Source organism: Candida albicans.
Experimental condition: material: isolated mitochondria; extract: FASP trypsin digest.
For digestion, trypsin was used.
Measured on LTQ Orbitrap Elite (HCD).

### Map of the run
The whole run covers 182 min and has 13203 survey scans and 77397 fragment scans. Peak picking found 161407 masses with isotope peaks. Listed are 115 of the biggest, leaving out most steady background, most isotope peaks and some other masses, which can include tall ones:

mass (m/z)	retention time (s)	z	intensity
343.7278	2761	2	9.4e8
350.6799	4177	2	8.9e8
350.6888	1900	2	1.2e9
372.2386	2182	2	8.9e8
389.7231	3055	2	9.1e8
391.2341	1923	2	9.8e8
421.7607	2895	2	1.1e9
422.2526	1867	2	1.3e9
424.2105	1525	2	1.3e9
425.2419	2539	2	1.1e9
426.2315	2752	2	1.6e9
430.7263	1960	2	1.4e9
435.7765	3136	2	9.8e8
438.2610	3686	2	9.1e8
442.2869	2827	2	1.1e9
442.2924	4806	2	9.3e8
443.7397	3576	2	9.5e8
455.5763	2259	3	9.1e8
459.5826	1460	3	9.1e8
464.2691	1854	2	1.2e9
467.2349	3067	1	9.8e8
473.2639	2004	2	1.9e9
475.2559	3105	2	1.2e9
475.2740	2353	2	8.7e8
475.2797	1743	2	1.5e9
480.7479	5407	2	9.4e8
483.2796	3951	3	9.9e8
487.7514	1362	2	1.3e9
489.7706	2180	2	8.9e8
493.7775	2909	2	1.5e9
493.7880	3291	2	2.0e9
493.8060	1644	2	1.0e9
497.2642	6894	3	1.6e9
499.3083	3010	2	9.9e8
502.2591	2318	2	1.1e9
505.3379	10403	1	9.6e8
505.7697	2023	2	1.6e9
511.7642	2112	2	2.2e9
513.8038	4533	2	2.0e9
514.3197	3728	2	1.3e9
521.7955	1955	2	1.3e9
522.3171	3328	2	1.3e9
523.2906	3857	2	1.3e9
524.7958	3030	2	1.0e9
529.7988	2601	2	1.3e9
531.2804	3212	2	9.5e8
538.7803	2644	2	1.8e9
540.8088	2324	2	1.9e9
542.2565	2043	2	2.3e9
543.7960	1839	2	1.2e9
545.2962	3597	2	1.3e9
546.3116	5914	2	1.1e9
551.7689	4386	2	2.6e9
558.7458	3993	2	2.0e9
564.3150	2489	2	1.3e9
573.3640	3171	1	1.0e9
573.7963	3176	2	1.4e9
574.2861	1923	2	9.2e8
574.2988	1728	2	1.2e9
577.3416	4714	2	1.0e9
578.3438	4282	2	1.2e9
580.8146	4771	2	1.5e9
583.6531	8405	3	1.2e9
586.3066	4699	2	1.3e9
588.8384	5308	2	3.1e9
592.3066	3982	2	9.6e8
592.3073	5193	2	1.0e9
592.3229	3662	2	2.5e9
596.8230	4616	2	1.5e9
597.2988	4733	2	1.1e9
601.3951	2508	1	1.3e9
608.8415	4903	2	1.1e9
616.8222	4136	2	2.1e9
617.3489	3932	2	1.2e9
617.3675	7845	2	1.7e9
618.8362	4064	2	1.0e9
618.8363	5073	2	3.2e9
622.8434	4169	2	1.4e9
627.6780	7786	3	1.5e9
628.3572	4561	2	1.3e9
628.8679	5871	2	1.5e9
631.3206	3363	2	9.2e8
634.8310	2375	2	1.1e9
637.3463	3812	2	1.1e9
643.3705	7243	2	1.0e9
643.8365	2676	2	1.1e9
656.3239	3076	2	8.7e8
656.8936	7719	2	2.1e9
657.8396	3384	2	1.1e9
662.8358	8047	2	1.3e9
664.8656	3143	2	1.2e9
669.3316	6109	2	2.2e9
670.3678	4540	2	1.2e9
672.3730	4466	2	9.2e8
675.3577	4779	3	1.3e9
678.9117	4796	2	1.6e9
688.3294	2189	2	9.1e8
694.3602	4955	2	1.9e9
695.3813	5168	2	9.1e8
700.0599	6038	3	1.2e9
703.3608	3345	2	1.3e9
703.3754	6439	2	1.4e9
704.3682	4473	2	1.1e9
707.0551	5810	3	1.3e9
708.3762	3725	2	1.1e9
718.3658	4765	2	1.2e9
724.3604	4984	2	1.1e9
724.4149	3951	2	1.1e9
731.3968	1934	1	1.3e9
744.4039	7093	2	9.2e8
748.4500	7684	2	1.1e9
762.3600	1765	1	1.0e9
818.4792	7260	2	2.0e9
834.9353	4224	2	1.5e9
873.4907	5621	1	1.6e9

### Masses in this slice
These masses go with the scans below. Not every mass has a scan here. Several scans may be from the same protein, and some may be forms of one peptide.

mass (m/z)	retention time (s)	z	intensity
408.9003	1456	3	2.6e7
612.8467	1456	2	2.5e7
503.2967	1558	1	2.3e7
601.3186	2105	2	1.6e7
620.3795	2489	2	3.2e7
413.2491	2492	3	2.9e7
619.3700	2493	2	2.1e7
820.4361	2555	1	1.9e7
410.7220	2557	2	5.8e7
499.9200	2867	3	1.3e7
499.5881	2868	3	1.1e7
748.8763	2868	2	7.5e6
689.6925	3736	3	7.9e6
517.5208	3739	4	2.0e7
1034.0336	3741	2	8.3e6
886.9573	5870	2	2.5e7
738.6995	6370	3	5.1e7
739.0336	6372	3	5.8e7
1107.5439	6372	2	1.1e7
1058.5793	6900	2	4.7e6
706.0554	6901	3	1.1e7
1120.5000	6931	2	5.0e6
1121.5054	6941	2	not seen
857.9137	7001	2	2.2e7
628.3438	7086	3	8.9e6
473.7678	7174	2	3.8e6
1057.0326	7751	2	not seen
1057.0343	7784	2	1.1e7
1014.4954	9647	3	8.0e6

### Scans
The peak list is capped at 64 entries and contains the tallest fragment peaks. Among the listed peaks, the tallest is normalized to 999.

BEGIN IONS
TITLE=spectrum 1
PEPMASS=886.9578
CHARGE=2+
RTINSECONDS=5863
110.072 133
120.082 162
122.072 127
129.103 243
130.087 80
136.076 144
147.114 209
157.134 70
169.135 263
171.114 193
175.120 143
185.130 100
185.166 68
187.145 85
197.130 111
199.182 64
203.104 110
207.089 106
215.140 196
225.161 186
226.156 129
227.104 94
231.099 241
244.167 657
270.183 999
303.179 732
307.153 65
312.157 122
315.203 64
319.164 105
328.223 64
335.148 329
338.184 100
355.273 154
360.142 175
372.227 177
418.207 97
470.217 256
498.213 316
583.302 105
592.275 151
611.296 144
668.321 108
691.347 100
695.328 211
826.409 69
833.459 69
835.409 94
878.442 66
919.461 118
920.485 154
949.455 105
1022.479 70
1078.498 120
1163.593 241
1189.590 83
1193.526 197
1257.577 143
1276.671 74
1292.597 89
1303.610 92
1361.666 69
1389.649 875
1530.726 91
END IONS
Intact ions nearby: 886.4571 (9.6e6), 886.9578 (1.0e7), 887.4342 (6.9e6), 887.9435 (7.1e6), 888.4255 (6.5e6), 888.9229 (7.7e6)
Best candidate: LGVIPVDENGNFVDQR at M+1 [firm]
Fragment assignments: 175.12 (y1), 303.18 (y2), 418.21 (y3), 835.41 (y7), 949.46 (y8), 1078.50 (y9), 1193.53 (y10), 1292.60 (y11), 1389.65 (y12), 695.33 (y12++), 171.11 (b2), 270.18 (b3), 920.49 (b9-NH3), 312.16 (PVD internal), 120.08 (Imm-F)

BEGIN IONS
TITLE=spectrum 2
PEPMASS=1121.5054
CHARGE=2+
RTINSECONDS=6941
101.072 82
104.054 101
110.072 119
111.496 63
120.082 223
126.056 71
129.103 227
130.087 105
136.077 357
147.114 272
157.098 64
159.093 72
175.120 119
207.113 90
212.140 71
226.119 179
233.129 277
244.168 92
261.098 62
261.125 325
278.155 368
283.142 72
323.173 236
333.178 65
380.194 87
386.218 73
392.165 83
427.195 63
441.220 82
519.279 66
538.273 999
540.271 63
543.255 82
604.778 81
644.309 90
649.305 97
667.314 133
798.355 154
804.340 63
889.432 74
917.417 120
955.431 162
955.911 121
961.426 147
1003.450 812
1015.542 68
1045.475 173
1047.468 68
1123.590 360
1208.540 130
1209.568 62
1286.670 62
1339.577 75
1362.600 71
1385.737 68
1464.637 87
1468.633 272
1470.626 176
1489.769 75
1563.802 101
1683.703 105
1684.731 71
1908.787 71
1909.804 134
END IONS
Best candidate: FSPPQGYTC[Carbamidomethyl]IQYMEPYMK at M+2 [firm]
Fragment assignments: 147.11 (y1), 278.16 (y2), 441.22 (y3), 538.27 (y4), 667.31 (y5), 798.36 (y6), 961.43 (y7), 1362.60 (y10), 1003.45 (y16++), 129.10 (y1-H2O), 130.09 (y1-NH3), 261.13 (y2-NH3), 649.31 (y5-H2O), 1684.73 (b14-H2O), 207.11 (a2), 226.12 (PQ internal), 283.14 (PQG internal), 323.17 (PPQ internal), 380.19 (PPQG internal), 392.17 (PYM internal), 644.31 (PPQGYT internal), 101.07 (Imm-Q), 104.05 (Imm-M), 120.08 (Imm-F), 136.08 (Imm-Y)

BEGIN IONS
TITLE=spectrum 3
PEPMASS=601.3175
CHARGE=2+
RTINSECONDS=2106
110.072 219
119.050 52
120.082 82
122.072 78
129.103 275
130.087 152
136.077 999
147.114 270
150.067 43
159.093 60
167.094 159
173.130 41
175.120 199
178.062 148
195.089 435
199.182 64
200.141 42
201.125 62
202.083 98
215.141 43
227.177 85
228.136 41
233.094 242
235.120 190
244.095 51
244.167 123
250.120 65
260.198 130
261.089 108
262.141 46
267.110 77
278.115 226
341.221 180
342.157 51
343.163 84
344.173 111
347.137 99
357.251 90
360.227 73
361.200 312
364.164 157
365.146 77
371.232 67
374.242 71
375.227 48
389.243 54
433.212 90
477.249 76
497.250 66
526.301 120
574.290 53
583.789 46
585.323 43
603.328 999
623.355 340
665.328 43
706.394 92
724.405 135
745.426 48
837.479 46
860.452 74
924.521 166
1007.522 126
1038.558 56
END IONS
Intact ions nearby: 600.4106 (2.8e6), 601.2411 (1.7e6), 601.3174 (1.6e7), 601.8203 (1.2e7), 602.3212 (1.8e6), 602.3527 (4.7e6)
Best candidate: YNSLTPHEIK [firm]
Fragment assignments: 147.11 (y1), 260.20 (y2), 389.24 (y3), 526.30 (y4), 623.36 (y5), 724.41 (y6), 924.52 (y8), 1038.56 (y9), 278.12 (b2), 365.15 (b3), 129.10 (y1-H2O), 130.09 (y1-NH3), 371.23 (y3-H2O), 706.39 (y6-H2O), 261.09 (b2-NH3), 347.14 (b3-H2O), 250.12 (a2), 364.16 (PHE internal), 477.25 (PHEI internal), 110.07 (Imm-H), 136.08 (Imm-Y)
Another precursor seems to contribute: GHFDSGLQGGVK/2 at m/z 601.30, with 195.09 (b2), 342.16 (b3), 360.23 (y4), 745.43 (y8), 860.45 (y9), 1007.52 (y10)

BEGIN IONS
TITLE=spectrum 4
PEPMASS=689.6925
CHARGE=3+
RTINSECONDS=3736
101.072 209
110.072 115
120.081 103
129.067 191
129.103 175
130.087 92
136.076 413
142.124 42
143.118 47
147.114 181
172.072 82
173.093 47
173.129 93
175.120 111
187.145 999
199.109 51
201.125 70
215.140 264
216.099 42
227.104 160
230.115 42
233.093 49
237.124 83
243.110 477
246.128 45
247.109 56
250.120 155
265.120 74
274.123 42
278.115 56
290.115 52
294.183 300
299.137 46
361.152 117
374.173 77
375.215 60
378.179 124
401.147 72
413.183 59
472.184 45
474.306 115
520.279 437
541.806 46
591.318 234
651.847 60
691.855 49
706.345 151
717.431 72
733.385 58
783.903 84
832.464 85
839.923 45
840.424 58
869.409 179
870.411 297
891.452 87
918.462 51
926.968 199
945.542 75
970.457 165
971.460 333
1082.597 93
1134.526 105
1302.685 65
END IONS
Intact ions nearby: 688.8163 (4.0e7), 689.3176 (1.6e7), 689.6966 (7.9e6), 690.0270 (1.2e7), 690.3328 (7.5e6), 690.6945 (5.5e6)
Best candidate: TIASQTYGYHIDKDSVIR [firm]
Fragment assignments: 175.12 (y1), 474.31 (y4), 717.43 (y6), 832.46 (y7), 945.54 (y8), 1082.60 (y9), 541.81 (y9++), 1302.69 (y11), 651.85 (y11++), 733.39 (y12++), 783.90 (y13++), 891.45 (y15++), 926.97 (y16++), 215.14 (b2), 918.46 (y16-NH3++), 187.15 (a2), 101.07 (Imm-Q), 110.07 (Imm-H), 136.08 (Imm-Y)
Another precursor seems to contribute: AGNYTYDAPEFK/2 at m/z 688.32, with 129.07 (b2), 147.11 (y1), 243.11 (b3), 294.18 (y2), 520.28 (y4), 591.32 (y5), 706.35 (y6), 869.41 (y7), 970.46 (y8)

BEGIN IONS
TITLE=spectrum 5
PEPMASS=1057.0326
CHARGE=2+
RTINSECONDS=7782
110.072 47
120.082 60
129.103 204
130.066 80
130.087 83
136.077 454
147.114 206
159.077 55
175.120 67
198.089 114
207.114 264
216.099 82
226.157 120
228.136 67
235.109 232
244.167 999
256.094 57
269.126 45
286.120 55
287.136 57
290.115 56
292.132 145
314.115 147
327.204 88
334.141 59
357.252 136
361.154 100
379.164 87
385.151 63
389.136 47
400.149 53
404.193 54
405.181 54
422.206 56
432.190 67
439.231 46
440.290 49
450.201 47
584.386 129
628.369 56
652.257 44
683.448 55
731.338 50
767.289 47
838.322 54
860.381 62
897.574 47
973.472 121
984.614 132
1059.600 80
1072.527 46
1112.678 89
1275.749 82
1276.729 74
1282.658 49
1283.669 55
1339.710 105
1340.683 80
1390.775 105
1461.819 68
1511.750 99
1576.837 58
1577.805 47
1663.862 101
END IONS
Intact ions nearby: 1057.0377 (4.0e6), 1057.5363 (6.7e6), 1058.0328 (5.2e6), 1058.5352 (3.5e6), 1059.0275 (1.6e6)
Best candidate: AYGSASDADYQSTLVNLIPK [firm]
Fragment assignments: 147.11 (y1), 244.17 (y2), 357.25 (y3), 584.39 (y5), 683.45 (y6), 897.57 (y8), 984.61 (y9), 1112.68 (y10), 1275.75 (y11), 1390.78 (y12), 1461.82 (y13), 1576.84 (y14), 1663.86 (y15), 235.11 (b2), 292.13 (b3), 379.16 (b4), 450.20 (b5), 652.26 (b7), 838.32 (b9), 129.10 (y1-H2O), 130.09 (y1-NH3), 226.16 (y2-H2O), 361.15 (b4-H2O), 432.19 (b5-H2O), 207.11 (a2), 422.21 (a5), 159.08 (SA internal), 198.09 (QS-H2O internal), 216.10 (QS internal), 228.14 (NL internal), 327.20 (LVN internal), 389.14 (SDAD internal), 440.29 (LVNL internal), 136.08 (Imm-Y)

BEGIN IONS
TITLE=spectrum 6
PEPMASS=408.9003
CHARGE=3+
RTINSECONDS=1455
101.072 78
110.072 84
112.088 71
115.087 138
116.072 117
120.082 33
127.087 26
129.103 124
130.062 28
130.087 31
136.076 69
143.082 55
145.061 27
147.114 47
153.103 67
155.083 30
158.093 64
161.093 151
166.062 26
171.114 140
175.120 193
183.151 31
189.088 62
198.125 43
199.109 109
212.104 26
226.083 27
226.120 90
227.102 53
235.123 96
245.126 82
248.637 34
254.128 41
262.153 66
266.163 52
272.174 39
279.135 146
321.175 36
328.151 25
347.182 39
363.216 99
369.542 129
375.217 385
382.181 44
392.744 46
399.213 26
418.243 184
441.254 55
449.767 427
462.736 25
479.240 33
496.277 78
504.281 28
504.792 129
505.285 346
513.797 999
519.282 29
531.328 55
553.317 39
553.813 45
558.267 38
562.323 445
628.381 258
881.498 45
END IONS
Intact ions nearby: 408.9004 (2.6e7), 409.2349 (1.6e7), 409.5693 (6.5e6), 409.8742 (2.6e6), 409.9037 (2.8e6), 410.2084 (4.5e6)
Best candidate: TPQNRPLGVSR [firm]
Fragment assignments: 175.12 (y1), 262.15 (y2), 418.24 (y4), 531.33 (y5), 628.38 (y6), 392.74 (y7++), 449.77 (y8++), 513.80 (y9++), 562.32 (y10++), 375.22 (y10+++), 199.11 (b2), 158.09 (y1-NH3), 245.13 (y2-NH3), 881.50 (y8-NH3), 441.25 (y8-NH3++), 504.79 (y9-H2O++), 505.29 (y9-NH3++), 553.32 (y10-H2O++), 553.81 (y10-NH3++), 171.11 (a2), 198.13 (PQ-CO internal), 226.12 (PQ internal), 399.21 (QNR internal), 101.07 (Imm-Q), 112.09 (Imm-R-NH3)

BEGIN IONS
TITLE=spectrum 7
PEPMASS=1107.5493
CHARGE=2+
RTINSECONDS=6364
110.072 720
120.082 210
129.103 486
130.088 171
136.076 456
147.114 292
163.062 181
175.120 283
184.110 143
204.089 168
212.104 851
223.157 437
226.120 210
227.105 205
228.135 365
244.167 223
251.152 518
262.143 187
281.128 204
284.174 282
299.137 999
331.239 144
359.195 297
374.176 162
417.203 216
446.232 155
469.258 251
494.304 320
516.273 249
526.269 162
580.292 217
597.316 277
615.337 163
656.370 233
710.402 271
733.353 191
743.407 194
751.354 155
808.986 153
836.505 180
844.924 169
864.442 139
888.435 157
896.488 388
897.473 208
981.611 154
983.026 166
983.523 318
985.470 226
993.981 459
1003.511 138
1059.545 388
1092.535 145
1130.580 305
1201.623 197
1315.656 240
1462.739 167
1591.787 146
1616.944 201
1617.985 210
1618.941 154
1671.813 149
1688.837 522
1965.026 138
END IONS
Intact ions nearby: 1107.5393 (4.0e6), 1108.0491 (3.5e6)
Best candidate: LNPNSPEFNAAYWIQNAHK [firm]
Fragment assignments: 147.11 (y1), 284.17 (y2), 469.26 (y4), 597.32 (y5), 710.40 (y6), 896.49 (y7), 1059.55 (y8), 1130.58 (y9), 1201.62 (y10), 1315.66 (y11), 1462.74 (y12), 1591.79 (y13), 1688.84 (y14), 844.92 (y14++), 888.44 (y15++), 993.98 (y17++), 228.14 (b2), 526.27 (b5), 129.10 (y1-H2O), 130.09 (y1-NH3), 580.29 (y5-NH3), 1671.81 (y14-NH3), 985.47 (y17-NH3++), 184.11 (NP-CO internal), 212.10 (NP internal), 227.11 (PE internal), 281.13 (PNS-H2O internal), 299.14 (PNS internal), 374.18 (PEF internal), 110.07 (Imm-H), 120.08 (Imm-F), 136.08 (Imm-Y)

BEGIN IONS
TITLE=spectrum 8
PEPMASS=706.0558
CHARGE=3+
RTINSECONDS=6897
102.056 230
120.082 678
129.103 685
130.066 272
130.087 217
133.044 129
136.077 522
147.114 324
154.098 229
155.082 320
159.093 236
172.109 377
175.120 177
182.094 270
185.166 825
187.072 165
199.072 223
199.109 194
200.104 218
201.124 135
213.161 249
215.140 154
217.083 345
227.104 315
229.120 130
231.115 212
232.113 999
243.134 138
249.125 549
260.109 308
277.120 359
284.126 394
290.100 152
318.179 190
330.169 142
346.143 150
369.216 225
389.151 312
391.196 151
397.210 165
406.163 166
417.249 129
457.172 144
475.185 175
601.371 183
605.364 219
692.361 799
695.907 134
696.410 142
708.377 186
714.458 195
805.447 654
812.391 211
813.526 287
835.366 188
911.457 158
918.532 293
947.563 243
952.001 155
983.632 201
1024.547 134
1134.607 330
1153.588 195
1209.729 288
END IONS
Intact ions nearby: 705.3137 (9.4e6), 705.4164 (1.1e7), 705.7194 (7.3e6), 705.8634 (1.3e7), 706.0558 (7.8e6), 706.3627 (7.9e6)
Best candidate: LVSSDIDYFKPVTIGVAYK at M+1 [speculative]
Fragment assignments: 147.11 (y1), 947.56 (y9), 952.00 (y17++), 213.16 (b2), 129.10 (y1-H2O), 130.09 (y1-NH3), 417.25 (y8-NH3++), 369.22 (b4-H2O), 185.17 (a2), 120.08 (Imm-F), 136.08 (Imm-Y)

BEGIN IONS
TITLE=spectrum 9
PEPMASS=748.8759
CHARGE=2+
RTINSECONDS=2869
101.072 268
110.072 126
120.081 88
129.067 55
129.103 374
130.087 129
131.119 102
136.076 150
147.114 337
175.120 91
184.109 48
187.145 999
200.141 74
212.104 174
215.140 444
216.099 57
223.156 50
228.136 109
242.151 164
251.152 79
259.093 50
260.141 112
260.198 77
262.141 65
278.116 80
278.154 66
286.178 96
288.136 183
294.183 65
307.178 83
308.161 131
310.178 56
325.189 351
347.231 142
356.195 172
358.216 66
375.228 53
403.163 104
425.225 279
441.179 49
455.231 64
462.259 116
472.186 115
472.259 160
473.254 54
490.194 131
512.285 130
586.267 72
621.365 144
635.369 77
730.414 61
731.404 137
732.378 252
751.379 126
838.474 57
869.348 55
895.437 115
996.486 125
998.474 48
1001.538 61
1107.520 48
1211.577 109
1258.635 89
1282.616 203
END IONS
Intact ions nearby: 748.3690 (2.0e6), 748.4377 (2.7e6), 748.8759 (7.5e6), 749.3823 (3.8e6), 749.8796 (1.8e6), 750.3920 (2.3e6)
Relative to scan 4, the neutral mass is about 570.32 Da lighter. Recurring here: that scan's b2. Moved by the same mass: scan 4's y6 to 147.11 (y1 here), y7 to 262.14 (y2 here), y8 to 375.23 (y3 here), y9 to 512.29 (y4 here), y11 to 732.38 (y6 here).
Best candidate: TIASQTYGYHIDK [firm]
Fragment assignments: 147.11 (y1), 262.14 (y2), 375.23 (y3), 512.29 (y4), 732.38 (y6), 895.44 (y7), 996.49 (y8), 1211.58 (y10), 1282.62 (y11), 215.14 (b2), 286.18 (b3), 129.10 (y1-H2O), 130.09 (y1-NH3), 1107.52 (y9-NH3), 187.15 (a2), 101.07 (Imm-Q), 110.07 (Imm-H), 136.08 (Imm-Y)

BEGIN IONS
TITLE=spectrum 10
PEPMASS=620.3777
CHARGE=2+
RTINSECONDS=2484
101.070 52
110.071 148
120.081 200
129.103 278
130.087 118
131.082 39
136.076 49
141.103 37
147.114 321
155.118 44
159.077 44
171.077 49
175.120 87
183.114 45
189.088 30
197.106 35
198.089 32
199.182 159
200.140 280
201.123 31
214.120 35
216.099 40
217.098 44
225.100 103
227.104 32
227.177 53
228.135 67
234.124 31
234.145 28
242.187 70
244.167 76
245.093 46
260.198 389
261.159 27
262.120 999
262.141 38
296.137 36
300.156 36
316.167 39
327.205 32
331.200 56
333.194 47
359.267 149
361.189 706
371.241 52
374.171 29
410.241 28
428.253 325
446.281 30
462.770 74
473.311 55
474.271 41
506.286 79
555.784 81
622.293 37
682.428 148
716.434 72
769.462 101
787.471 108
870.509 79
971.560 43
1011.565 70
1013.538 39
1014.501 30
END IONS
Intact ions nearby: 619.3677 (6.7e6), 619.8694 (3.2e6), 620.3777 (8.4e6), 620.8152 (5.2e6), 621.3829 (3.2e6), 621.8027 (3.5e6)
Best candidate: IISHASIQQLK at M+2 [good]
Fragment assignments: 147.11 (y1), 260.20 (y2), 716.43 (y6), 787.47 (y7), 462.77 (y8++), 1011.57 (y9), 506.29 (y9++), 227.18 (b2), 129.10 (y1-H2O), 130.09 (y1-NH3), 242.19 (y2-H2O), 769.46 (y7-H2O), 199.18 (a2), 296.14 (SHA internal), 101.07 (Imm-Q), 110.07 (Imm-H)

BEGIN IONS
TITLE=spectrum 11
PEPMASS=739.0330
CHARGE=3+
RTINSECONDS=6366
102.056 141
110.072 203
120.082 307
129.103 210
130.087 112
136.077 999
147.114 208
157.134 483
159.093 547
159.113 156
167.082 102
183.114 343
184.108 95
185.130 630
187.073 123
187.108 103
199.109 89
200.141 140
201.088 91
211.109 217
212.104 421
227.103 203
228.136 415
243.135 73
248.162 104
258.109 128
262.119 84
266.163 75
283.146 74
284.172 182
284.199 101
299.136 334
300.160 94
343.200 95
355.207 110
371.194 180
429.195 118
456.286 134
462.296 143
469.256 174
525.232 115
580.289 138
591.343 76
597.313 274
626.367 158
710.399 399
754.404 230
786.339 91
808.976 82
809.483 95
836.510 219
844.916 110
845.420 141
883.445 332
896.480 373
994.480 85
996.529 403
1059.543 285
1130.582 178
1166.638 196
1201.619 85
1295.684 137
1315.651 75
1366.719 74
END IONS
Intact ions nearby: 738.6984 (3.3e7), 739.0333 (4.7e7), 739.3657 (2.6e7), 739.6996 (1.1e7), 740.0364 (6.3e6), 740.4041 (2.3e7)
Best candidate: LNPNSPEFNAAYWIQNAHK at M+1 [good]; alternatively LNPN[Deamidated]SPEFNAAYWIQNAHK [speculative]
Fragment assignments (first sequence): 147.11 (y1), 284.17 (y2), 355.21 (y3), 469.26 (y4), 597.31 (y5), 710.40 (y6), 896.48 (y7), 1059.54 (y8), 1130.58 (y9), 1201.62 (y10), 1315.65 (y11), 844.92 (y14++), 228.14 (b2), 129.10 (y1-H2O), 130.09 (y1-NH3), 266.16 (y2-H2O), 580.29 (y5-NH3), 211.11 (b2-NH3), 200.14 (a2), 184.11 (NP-CO internal), 199.11 (PE-CO internal), 212.10 (NP internal), 227.10 (PE internal), 262.12 (FN internal), 299.14 (PNS internal), 525.23 (PNSPE internal), 102.06 (Imm-E), 110.07 (Imm-H), 120.08 (Imm-F), 136.08 (Imm-Y), 159.09 (Imm-W), 845.42 (y14++ iso1)

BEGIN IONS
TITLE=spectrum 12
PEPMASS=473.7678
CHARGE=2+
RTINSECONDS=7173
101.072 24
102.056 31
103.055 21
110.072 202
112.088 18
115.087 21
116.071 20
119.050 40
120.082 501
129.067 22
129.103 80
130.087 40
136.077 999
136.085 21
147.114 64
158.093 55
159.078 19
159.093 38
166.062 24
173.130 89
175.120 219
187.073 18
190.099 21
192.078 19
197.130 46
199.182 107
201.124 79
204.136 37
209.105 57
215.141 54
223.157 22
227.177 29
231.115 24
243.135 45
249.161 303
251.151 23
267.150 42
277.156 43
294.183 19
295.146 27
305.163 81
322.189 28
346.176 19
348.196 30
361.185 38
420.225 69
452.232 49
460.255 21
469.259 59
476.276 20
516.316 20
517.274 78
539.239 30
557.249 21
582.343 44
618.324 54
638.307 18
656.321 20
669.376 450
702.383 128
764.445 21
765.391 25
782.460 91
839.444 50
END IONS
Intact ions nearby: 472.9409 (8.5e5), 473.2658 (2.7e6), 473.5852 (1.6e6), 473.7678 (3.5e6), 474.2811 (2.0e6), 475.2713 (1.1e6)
Best candidate: YLSLFFR at M+1 [firm]
Fragment assignments: 175.12 (y1), 322.19 (y2), 469.26 (y3), 582.34 (y4), 669.38 (y5), 782.46 (y6), 277.16 (b2), 158.09 (y1-NH3), 305.16 (y2-NH3), 452.23 (y3-NH3), 764.45 (y6-H2O), 346.18 (b3-H2O), 249.16 (a2), 173.13 (LS-CO internal), 201.12 (LS internal), 267.15 (FF-CO internal), 295.15 (FF internal), 348.20 (SLF internal), 112.09 (Imm-R-NH3), 120.08 (Imm-F), 136.08 (Imm-Y)

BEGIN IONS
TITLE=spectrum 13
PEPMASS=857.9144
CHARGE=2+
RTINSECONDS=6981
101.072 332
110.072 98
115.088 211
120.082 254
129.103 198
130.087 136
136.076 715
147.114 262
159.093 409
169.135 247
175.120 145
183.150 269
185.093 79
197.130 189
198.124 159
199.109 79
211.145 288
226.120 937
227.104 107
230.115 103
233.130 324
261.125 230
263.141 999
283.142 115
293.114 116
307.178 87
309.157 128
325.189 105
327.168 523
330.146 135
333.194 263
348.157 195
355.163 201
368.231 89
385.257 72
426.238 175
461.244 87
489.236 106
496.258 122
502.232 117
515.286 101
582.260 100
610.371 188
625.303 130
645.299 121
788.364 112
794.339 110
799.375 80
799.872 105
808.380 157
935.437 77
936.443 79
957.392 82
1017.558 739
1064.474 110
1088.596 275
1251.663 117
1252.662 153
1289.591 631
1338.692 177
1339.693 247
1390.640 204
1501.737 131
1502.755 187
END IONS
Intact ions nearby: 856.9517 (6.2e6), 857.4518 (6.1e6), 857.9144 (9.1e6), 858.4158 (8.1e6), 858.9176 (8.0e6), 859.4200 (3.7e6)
Best candidate: VPQTPQEFYEYWK [firm]
Fragment assignments: 147.11 (y1), 333.19 (y2), 496.26 (y3), 625.30 (y4), 788.36 (y5), 935.44 (y6), 1064.47 (y7), 1289.59 (y9), 645.30 (y9++), 1390.64 (y10), 808.38 (y12++), 197.13 (b2), 325.19 (b3), 426.24 (b4), 129.10 (y1-H2O), 130.09 (y1-NH3), 799.38 (y12-H2O++), 799.87 (y12-NH3++), 307.18 (b3-H2O), 169.14 (a2), 309.16 (PQT-H2O internal), 327.17 (PQT internal), 355.16 (PQE internal), 502.23 (PQEF internal), 794.34 (PQEFYE internal), 101.07 (Imm-Q), 120.08 (Imm-F), 136.08 (Imm-Y), 159.09 (Imm-W), 936.44 (y6 iso1)

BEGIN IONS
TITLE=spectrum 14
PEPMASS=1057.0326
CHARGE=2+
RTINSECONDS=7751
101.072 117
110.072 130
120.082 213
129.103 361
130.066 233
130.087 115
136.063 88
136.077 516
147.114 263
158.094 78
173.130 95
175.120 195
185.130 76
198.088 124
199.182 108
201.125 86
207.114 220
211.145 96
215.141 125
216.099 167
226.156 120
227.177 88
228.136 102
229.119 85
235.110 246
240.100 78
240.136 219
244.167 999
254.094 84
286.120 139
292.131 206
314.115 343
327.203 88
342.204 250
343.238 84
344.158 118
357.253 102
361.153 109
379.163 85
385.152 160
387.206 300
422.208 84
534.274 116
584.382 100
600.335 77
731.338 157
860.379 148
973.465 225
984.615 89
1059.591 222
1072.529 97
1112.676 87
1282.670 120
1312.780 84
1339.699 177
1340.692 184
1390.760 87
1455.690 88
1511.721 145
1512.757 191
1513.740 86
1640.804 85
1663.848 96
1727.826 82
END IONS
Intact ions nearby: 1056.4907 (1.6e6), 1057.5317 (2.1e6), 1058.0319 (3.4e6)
Same precursor as scan 5. Shared peaks include that scan's b4, y1, y2, y3, y5, y9, y10 and y12.
Best candidate: AYGSASDADYQSTLVNLIPK [firm]
Fragment assignments: 147.11 (y1), 244.17 (y2), 357.25 (y3), 584.38 (y5), 984.62 (y9), 1112.68 (y10), 1390.76 (y12), 235.11 (b2), 292.13 (b3), 379.16 (b4), 129.10 (y1-H2O), 130.09 (y1-NH3), 226.16 (y2-H2O), 361.15 (b4-H2O), 207.11 (a2), 198.09 (GSA-H2O internal), 216.10 (GSA internal), 327.20 (LVN internal), 101.07 (Imm-Q), 136.08 (Imm-Y)

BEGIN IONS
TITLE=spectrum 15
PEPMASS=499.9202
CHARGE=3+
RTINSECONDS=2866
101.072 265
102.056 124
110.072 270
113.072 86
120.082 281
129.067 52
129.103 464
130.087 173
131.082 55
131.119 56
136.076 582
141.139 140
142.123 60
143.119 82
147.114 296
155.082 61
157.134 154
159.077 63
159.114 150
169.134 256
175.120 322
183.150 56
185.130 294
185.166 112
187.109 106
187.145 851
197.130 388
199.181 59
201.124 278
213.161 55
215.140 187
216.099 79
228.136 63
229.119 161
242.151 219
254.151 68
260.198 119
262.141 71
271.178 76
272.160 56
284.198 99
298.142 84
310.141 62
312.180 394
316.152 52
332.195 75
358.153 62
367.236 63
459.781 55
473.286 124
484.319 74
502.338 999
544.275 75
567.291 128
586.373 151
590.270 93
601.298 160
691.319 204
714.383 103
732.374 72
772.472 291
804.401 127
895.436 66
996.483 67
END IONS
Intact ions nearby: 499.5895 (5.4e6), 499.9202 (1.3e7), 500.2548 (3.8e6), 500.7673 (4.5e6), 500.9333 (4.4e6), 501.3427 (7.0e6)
Best candidate: TIASQTYGYHIDK at M+1 [firm]
Fragment assignments: 147.11 (y1), 262.14 (y2), 732.37 (y6), 895.44 (y7), 996.48 (y8), 215.14 (b2), 129.10 (y1-H2O), 130.09 (y1-NH3), 197.13 (b2-H2O), 187.15 (a2), 254.15 (IAS-H2O internal), 272.16 (IAS internal), 358.15 (GYH internal), 101.07 (Imm-Q), 110.07 (Imm-H), 136.08 (Imm-Y)

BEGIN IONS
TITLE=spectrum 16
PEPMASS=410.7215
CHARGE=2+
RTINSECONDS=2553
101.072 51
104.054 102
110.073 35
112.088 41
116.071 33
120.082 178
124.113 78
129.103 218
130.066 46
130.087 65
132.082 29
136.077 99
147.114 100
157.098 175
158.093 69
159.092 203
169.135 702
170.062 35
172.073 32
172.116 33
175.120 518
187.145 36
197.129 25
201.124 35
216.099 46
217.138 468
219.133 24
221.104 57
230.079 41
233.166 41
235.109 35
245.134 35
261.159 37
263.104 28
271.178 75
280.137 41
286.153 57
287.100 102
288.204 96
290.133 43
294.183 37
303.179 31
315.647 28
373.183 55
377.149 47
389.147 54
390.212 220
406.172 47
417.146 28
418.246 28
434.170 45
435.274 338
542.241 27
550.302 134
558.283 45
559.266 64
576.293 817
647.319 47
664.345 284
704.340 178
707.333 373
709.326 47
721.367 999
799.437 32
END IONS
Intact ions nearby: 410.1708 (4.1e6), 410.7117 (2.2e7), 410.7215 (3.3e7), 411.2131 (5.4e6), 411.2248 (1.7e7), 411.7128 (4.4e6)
Best candidate: VGNDFIR [firm]
Fragment assignments: 175.12 (y1), 288.20 (y2), 435.27 (y3), 550.30 (y4), 664.35 (y5), 721.37 (y6), 157.10 (b2), 158.09 (y1-NH3), 271.18 (y2-NH3), 418.25 (y3-NH3), 647.32 (y5-NH3), 704.34 (y6-NH3), 129.10 (a2), 172.07 (GN internal), 230.08 (ND internal), 233.17 (FI-CO internal), 235.11 (DF-CO internal), 261.16 (FI internal), 263.10 (DF internal), 287.10 (GND internal), 377.15 (NDF internal), 434.17 (GNDF internal), 112.09 (Imm-R-NH3), 120.08 (Imm-F)

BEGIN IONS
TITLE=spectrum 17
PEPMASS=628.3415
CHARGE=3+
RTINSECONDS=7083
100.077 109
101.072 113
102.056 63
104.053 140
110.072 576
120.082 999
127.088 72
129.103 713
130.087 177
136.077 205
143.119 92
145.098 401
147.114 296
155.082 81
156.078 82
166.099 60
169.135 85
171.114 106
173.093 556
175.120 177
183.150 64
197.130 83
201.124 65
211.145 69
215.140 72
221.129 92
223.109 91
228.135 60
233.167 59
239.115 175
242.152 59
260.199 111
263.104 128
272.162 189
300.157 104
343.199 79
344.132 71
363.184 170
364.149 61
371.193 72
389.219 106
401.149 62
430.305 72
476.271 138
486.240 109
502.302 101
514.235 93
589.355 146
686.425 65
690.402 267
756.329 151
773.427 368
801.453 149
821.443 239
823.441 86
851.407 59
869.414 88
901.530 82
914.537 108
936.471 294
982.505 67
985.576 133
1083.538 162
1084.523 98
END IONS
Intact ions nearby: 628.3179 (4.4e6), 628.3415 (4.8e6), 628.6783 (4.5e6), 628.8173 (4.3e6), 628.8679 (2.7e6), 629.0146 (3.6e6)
Best candidate: HTGPTFDILKPMDGLIK [firm]
Fragment assignments: 147.11 (y1), 260.20 (y2), 430.31 (y4), 773.43 (y7), 901.53 (y8), 239.12 (b2), 756.33 (b7), 869.41 (b8), 982.51 (b9), 129.10 (y1-H2O), 130.09 (y1-NH3), 851.41 (b8-H2O), 344.13 (PMD internal), 401.15 (PMDG internal), 514.24 (PMDGL internal), 104.05 (Imm-M), 110.07 (Imm-H), 120.08 (Imm-F)

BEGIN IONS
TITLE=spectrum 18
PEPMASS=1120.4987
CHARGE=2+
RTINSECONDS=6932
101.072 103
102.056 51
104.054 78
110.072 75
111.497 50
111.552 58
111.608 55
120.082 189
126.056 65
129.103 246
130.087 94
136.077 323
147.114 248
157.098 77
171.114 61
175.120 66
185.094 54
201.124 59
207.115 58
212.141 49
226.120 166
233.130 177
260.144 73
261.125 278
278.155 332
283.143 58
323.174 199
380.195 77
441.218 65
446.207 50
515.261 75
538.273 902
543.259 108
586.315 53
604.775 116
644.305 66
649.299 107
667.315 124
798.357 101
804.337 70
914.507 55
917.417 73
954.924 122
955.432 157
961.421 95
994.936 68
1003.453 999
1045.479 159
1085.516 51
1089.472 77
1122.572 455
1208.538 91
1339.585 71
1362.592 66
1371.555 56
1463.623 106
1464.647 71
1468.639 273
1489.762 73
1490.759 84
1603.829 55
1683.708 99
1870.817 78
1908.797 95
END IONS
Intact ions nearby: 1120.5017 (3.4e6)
Best candidate: FSPPQGYTC[Carbamidomethyl]IQYMEPYMK [firm]
Fragment assignments: 147.11 (y1), 278.16 (y2), 441.22 (y3), 538.27 (y4), 667.32 (y5), 798.36 (y6), 961.42 (y7), 1089.47 (y8), 1362.59 (y10), 1463.62 (y11), 1683.71 (y13), 954.92 (y15++), 1003.45 (y16++), 129.10 (y1-H2O), 130.09 (y1-NH3), 260.14 (y2-H2O), 261.13 (y2-NH3), 649.30 (y5-H2O), 994.94 (y16-NH3++), 207.12 (a2), 157.10 (SP-CO internal), 185.09 (SP internal), 226.12 (PQ internal), 283.14 (PQG internal), 323.17 (PPQ internal), 380.20 (PPQG internal), 446.21 (PQGY internal), 543.26 (PPQGY internal), 644.31 (PPQGYT internal), 101.07 (Imm-Q), 102.06 (Imm-E), 104.05 (Imm-M), 120.08 (Imm-F), 136.08 (Imm-Y), 955.43 (y15++ iso1)

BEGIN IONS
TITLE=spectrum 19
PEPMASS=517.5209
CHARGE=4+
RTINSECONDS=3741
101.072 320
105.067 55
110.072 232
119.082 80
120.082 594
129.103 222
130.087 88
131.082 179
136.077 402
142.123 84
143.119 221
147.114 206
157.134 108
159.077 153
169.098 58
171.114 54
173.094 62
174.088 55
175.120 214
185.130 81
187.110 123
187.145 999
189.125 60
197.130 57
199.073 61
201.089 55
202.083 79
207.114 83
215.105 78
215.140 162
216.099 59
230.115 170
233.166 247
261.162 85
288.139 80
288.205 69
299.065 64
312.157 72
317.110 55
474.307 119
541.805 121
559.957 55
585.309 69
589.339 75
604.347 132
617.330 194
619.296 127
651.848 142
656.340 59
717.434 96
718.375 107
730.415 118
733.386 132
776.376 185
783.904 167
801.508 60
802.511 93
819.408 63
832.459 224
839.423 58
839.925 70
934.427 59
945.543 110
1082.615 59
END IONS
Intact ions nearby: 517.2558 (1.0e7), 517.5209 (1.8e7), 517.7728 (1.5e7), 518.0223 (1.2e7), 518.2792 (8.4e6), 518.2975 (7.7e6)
Same neutral mass as scan 4, at another charge and at about the same time. The peaks in common include that scan's y4, y6, y7, y8, y9++, y11++, y12++ and y13++.
Best candidate: TIASQTYGYHIDKDSVIR [firm]
Fragment assignments: 175.12 (y1), 288.21 (y2), 474.31 (y4), 589.34 (y5), 717.43 (y6), 832.46 (y7), 945.54 (y8), 541.81 (y9++), 651.85 (y11++), 733.39 (y12++), 783.90 (y13++), 215.14 (b2), 839.42 (y14-NH3++), 197.13 (b2-H2O), 187.15 (a2), 101.07 (Imm-Q), 110.07 (Imm-H), 136.08 (Imm-Y), 839.93 (y14-NH3++ iso1)

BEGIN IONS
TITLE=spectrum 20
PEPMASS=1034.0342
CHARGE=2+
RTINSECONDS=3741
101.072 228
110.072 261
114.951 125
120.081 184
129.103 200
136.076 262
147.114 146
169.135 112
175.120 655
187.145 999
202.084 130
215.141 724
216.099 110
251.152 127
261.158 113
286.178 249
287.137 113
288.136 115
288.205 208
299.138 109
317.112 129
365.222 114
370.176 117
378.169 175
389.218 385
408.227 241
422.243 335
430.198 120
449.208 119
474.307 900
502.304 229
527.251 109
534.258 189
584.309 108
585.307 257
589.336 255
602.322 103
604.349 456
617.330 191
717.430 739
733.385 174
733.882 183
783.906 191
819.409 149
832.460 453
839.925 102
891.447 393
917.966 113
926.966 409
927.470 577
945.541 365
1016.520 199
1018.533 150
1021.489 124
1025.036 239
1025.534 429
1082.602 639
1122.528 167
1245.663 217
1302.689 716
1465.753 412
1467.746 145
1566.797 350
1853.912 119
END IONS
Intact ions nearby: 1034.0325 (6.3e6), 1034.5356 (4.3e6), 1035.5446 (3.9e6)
The same neutral mass as scan 19, at another charge and at about the same time. The peaks in common include scan 19's y2, y4, y5, y6, y7, y8, y12++ and y13++.
Best candidate: TIASQTYGYHIDKDSVIR [firm]
Fragment assignments: 175.12 (y1), 288.21 (y2), 474.31 (y4), 589.34 (y5), 717.43 (y6), 832.46 (y7), 945.54 (y8), 1082.60 (y9), 1245.66 (y10), 1302.69 (y11), 1465.75 (y12), 733.39 (y12++), 1566.80 (y13), 783.91 (y13++), 891.45 (y15++), 926.97 (y16++), 215.14 (b2), 286.18 (b3), 602.32 (b6), 1122.53 (b10), 917.97 (y16-H2O++), 584.31 (b6-H2O), 187.15 (a2), 1025.04 (p-H2O++), 216.10 (SQ internal), 251.15 (HI internal), 287.14 (ASQ internal), 101.07 (Imm-Q), 110.07 (Imm-H), 136.08 (Imm-Y), 733.88 (y12++ iso1), 927.47 (y16++ iso1), 1025.53 (p-H2O++ iso1)

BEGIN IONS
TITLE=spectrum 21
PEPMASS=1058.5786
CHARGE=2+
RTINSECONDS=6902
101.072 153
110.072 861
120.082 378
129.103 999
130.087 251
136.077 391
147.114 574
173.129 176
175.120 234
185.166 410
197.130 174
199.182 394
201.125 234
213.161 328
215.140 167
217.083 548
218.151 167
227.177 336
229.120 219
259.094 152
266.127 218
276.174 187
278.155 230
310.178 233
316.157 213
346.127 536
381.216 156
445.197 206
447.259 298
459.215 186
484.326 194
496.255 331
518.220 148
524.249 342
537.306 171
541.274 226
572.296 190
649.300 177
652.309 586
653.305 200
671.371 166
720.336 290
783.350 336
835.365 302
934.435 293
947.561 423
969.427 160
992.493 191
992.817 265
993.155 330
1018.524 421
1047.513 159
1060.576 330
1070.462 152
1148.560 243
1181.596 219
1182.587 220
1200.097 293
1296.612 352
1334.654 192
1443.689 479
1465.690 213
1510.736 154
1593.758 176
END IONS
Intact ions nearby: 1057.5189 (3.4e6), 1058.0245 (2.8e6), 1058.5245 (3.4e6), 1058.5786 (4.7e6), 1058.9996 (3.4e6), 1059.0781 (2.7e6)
Best candidate: LVSSDIDYFKPVTIGVAYK at M+1 [fair]
Fragment assignments: 147.11 (y1), 310.18 (y2), 381.22 (y3), 537.31 (y5), 947.56 (y9), 213.16 (b2), 129.10 (y1-H2O), 130.09 (y1-NH3), 185.17 (a2), 120.08 (Imm-F), 136.08 (Imm-Y)

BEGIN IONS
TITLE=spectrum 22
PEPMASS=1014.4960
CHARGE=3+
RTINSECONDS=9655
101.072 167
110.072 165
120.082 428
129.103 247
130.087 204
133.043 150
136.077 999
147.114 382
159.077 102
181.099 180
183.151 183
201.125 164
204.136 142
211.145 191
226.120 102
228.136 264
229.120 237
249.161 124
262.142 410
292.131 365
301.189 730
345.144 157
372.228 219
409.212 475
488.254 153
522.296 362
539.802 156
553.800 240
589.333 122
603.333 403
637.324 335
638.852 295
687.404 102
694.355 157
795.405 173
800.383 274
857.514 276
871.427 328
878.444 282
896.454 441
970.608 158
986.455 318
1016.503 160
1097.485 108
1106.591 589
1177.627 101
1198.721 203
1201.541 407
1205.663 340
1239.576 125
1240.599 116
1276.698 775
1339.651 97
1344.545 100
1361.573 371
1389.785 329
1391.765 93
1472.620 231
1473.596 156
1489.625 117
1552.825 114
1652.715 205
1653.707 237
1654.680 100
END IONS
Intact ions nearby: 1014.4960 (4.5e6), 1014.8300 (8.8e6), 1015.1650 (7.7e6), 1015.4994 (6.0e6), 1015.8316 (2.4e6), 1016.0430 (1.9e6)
Best candidate: ASADIVHTTPLVAIYQC[Carbamidomethyl]SQDAYDLFDK [firm]
Fragment assignments: 147.11 (y1), 262.14 (y2), 409.21 (y3), 522.30 (y4), 637.32 (y5), 800.38 (y6), 871.43 (y7), 986.46 (y8), 1201.54 (y10), 1361.57 (y11), 1489.63 (y12), 1652.72 (y13), 159.08 (b2), 345.14 (b4), 694.36 (b7), 795.41 (b8), 896.45 (b9), 1106.59 (b11), 553.80 (b11++), 1205.66 (b12), 603.33 (b12++), 1276.70 (b13), 638.85 (b13++), 1389.79 (b14), 129.10 (y1-H2O), 130.09 (y1-NH3), 1097.49 (y9-NH3), 1344.55 (y11-NH3), 1472.62 (y12-NH3), 878.44 (b9-H2O), 488.25 (b10-H2O++), 183.15 (PL-CO internal), 201.13 (DI-CO internal), 211.15 (PL internal), 229.12 (DI internal), 292.13 (YQ internal), 101.07 (Imm-Q), 110.07 (Imm-H), 120.08 (Imm-F), 133.04 (Imm-C(cam)), 136.08 (Imm-Y), 1653.71 (y13 iso1)

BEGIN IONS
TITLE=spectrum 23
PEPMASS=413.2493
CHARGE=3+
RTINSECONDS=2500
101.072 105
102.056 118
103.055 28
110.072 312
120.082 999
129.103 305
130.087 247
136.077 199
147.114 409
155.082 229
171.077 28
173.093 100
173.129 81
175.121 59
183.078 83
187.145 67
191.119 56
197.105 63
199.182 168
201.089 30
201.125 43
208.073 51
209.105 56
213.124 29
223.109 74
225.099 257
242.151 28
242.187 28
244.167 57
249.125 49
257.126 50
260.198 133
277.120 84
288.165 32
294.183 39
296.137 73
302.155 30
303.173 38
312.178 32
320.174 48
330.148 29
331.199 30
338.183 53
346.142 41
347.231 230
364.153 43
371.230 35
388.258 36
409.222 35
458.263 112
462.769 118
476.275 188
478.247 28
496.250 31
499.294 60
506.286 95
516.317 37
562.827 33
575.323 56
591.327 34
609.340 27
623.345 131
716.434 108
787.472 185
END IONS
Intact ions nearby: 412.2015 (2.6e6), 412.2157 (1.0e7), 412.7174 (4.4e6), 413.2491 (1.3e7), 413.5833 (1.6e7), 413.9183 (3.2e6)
Best candidate: IISHASIQQLK [firm]
Fragment assignments: 147.11 (y1), 260.20 (y2), 388.26 (y3), 516.32 (y4), 716.43 (y6), 787.47 (y7), 462.77 (y8++), 506.29 (y9++), 562.83 (y10++), 609.34 (b6), 129.10 (y1-H2O), 130.09 (y1-NH3), 242.19 (y2-H2O), 371.23 (y3-NH3), 499.29 (y4-NH3), 591.33 (b6-H2O), 199.18 (a2), 296.14 (SHA internal), 320.17 (ISH-H2O internal), 338.18 (ISH internal), 409.22 (ISHA internal), 101.07 (Imm-Q), 110.07 (Imm-H)

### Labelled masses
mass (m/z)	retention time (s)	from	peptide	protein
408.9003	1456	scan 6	TPQNRPLGVSR	CDR4
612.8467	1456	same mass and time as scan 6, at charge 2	TPQNRPLGVSR	CDR4
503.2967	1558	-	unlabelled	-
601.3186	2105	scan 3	YNSLTPHEIK	CDR4
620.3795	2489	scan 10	IISHASIQQLK at M+2	CDR4
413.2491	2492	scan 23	IISHASIQQLK	CDR4
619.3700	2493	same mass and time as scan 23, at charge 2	IISHASIQQLK	CDR4
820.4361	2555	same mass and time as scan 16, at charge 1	VGNDFIR	CDR4 (or a close relative)
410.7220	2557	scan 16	VGNDFIR	CDR4 (or a close relative)
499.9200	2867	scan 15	TIASQTYGYHIDK at M+1	CDR4
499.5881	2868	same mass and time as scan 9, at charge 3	TIASQTYGYHIDK	CDR4
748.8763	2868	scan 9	TIASQTYGYHIDK	CDR4
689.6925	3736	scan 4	TIASQTYGYHIDKDSVIR	CDR4
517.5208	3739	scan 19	TIASQTYGYHIDKDSVIR	CDR4
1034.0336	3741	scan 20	TIASQTYGYHIDKDSVIR	CDR4
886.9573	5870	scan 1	LGVIPVDENGNFVDQR at M+1	CDR4
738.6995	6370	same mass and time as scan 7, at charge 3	LNPNSPEFNAAYWIQNAHK	CDR4
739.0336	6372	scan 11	LNPNSPEFNAAYWIQNAHK at M+1	CDR4
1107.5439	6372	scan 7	LNPNSPEFNAAYWIQNAHK	CDR4
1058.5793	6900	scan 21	LVSSDIDYFKPVTIGVAYK at M+1 (uncertain)	CDR4, if the peptide is right
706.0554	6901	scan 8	LVSSDIDYFKPVTIGVAYK at M+1 (only a guess)	CDR4, if the peptide is right
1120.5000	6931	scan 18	FSPPQGYTC[Carbamidomethyl]IQYMEPYMK	a variant or close relative of CDR4
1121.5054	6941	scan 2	FSPPQGYTC[Carbamidomethyl]IQYMEPYMK at M+2	a variant or close relative of CDR4
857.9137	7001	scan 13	VPQTPQEFYEYWK	CDR4
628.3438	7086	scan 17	HTGPTFDILKPMDGLIK	CDR4
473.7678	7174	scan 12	YLSLFFR at M+1	CDR4
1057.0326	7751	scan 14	AYGSASDADYQSTLVNLIPK	CDR4
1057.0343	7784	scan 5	AYGSASDADYQSTLVNLIPK	CDR4
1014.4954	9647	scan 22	ASADIVHTTPLVAIYQC[Carbamidomethyl]SQDAYDLFDK	CDR4

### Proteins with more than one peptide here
- Scans 1, 2, 3, 4, 5, 6, 7, 9, 10, 11, 12, 13, 14, 15, 16, 17, 18, 19, 20, 22 and 23: 14 peptides of ABC transporter CDR4 (CDR4, O74676) or of its close relatives. Scans 8 and 21 may belong here too.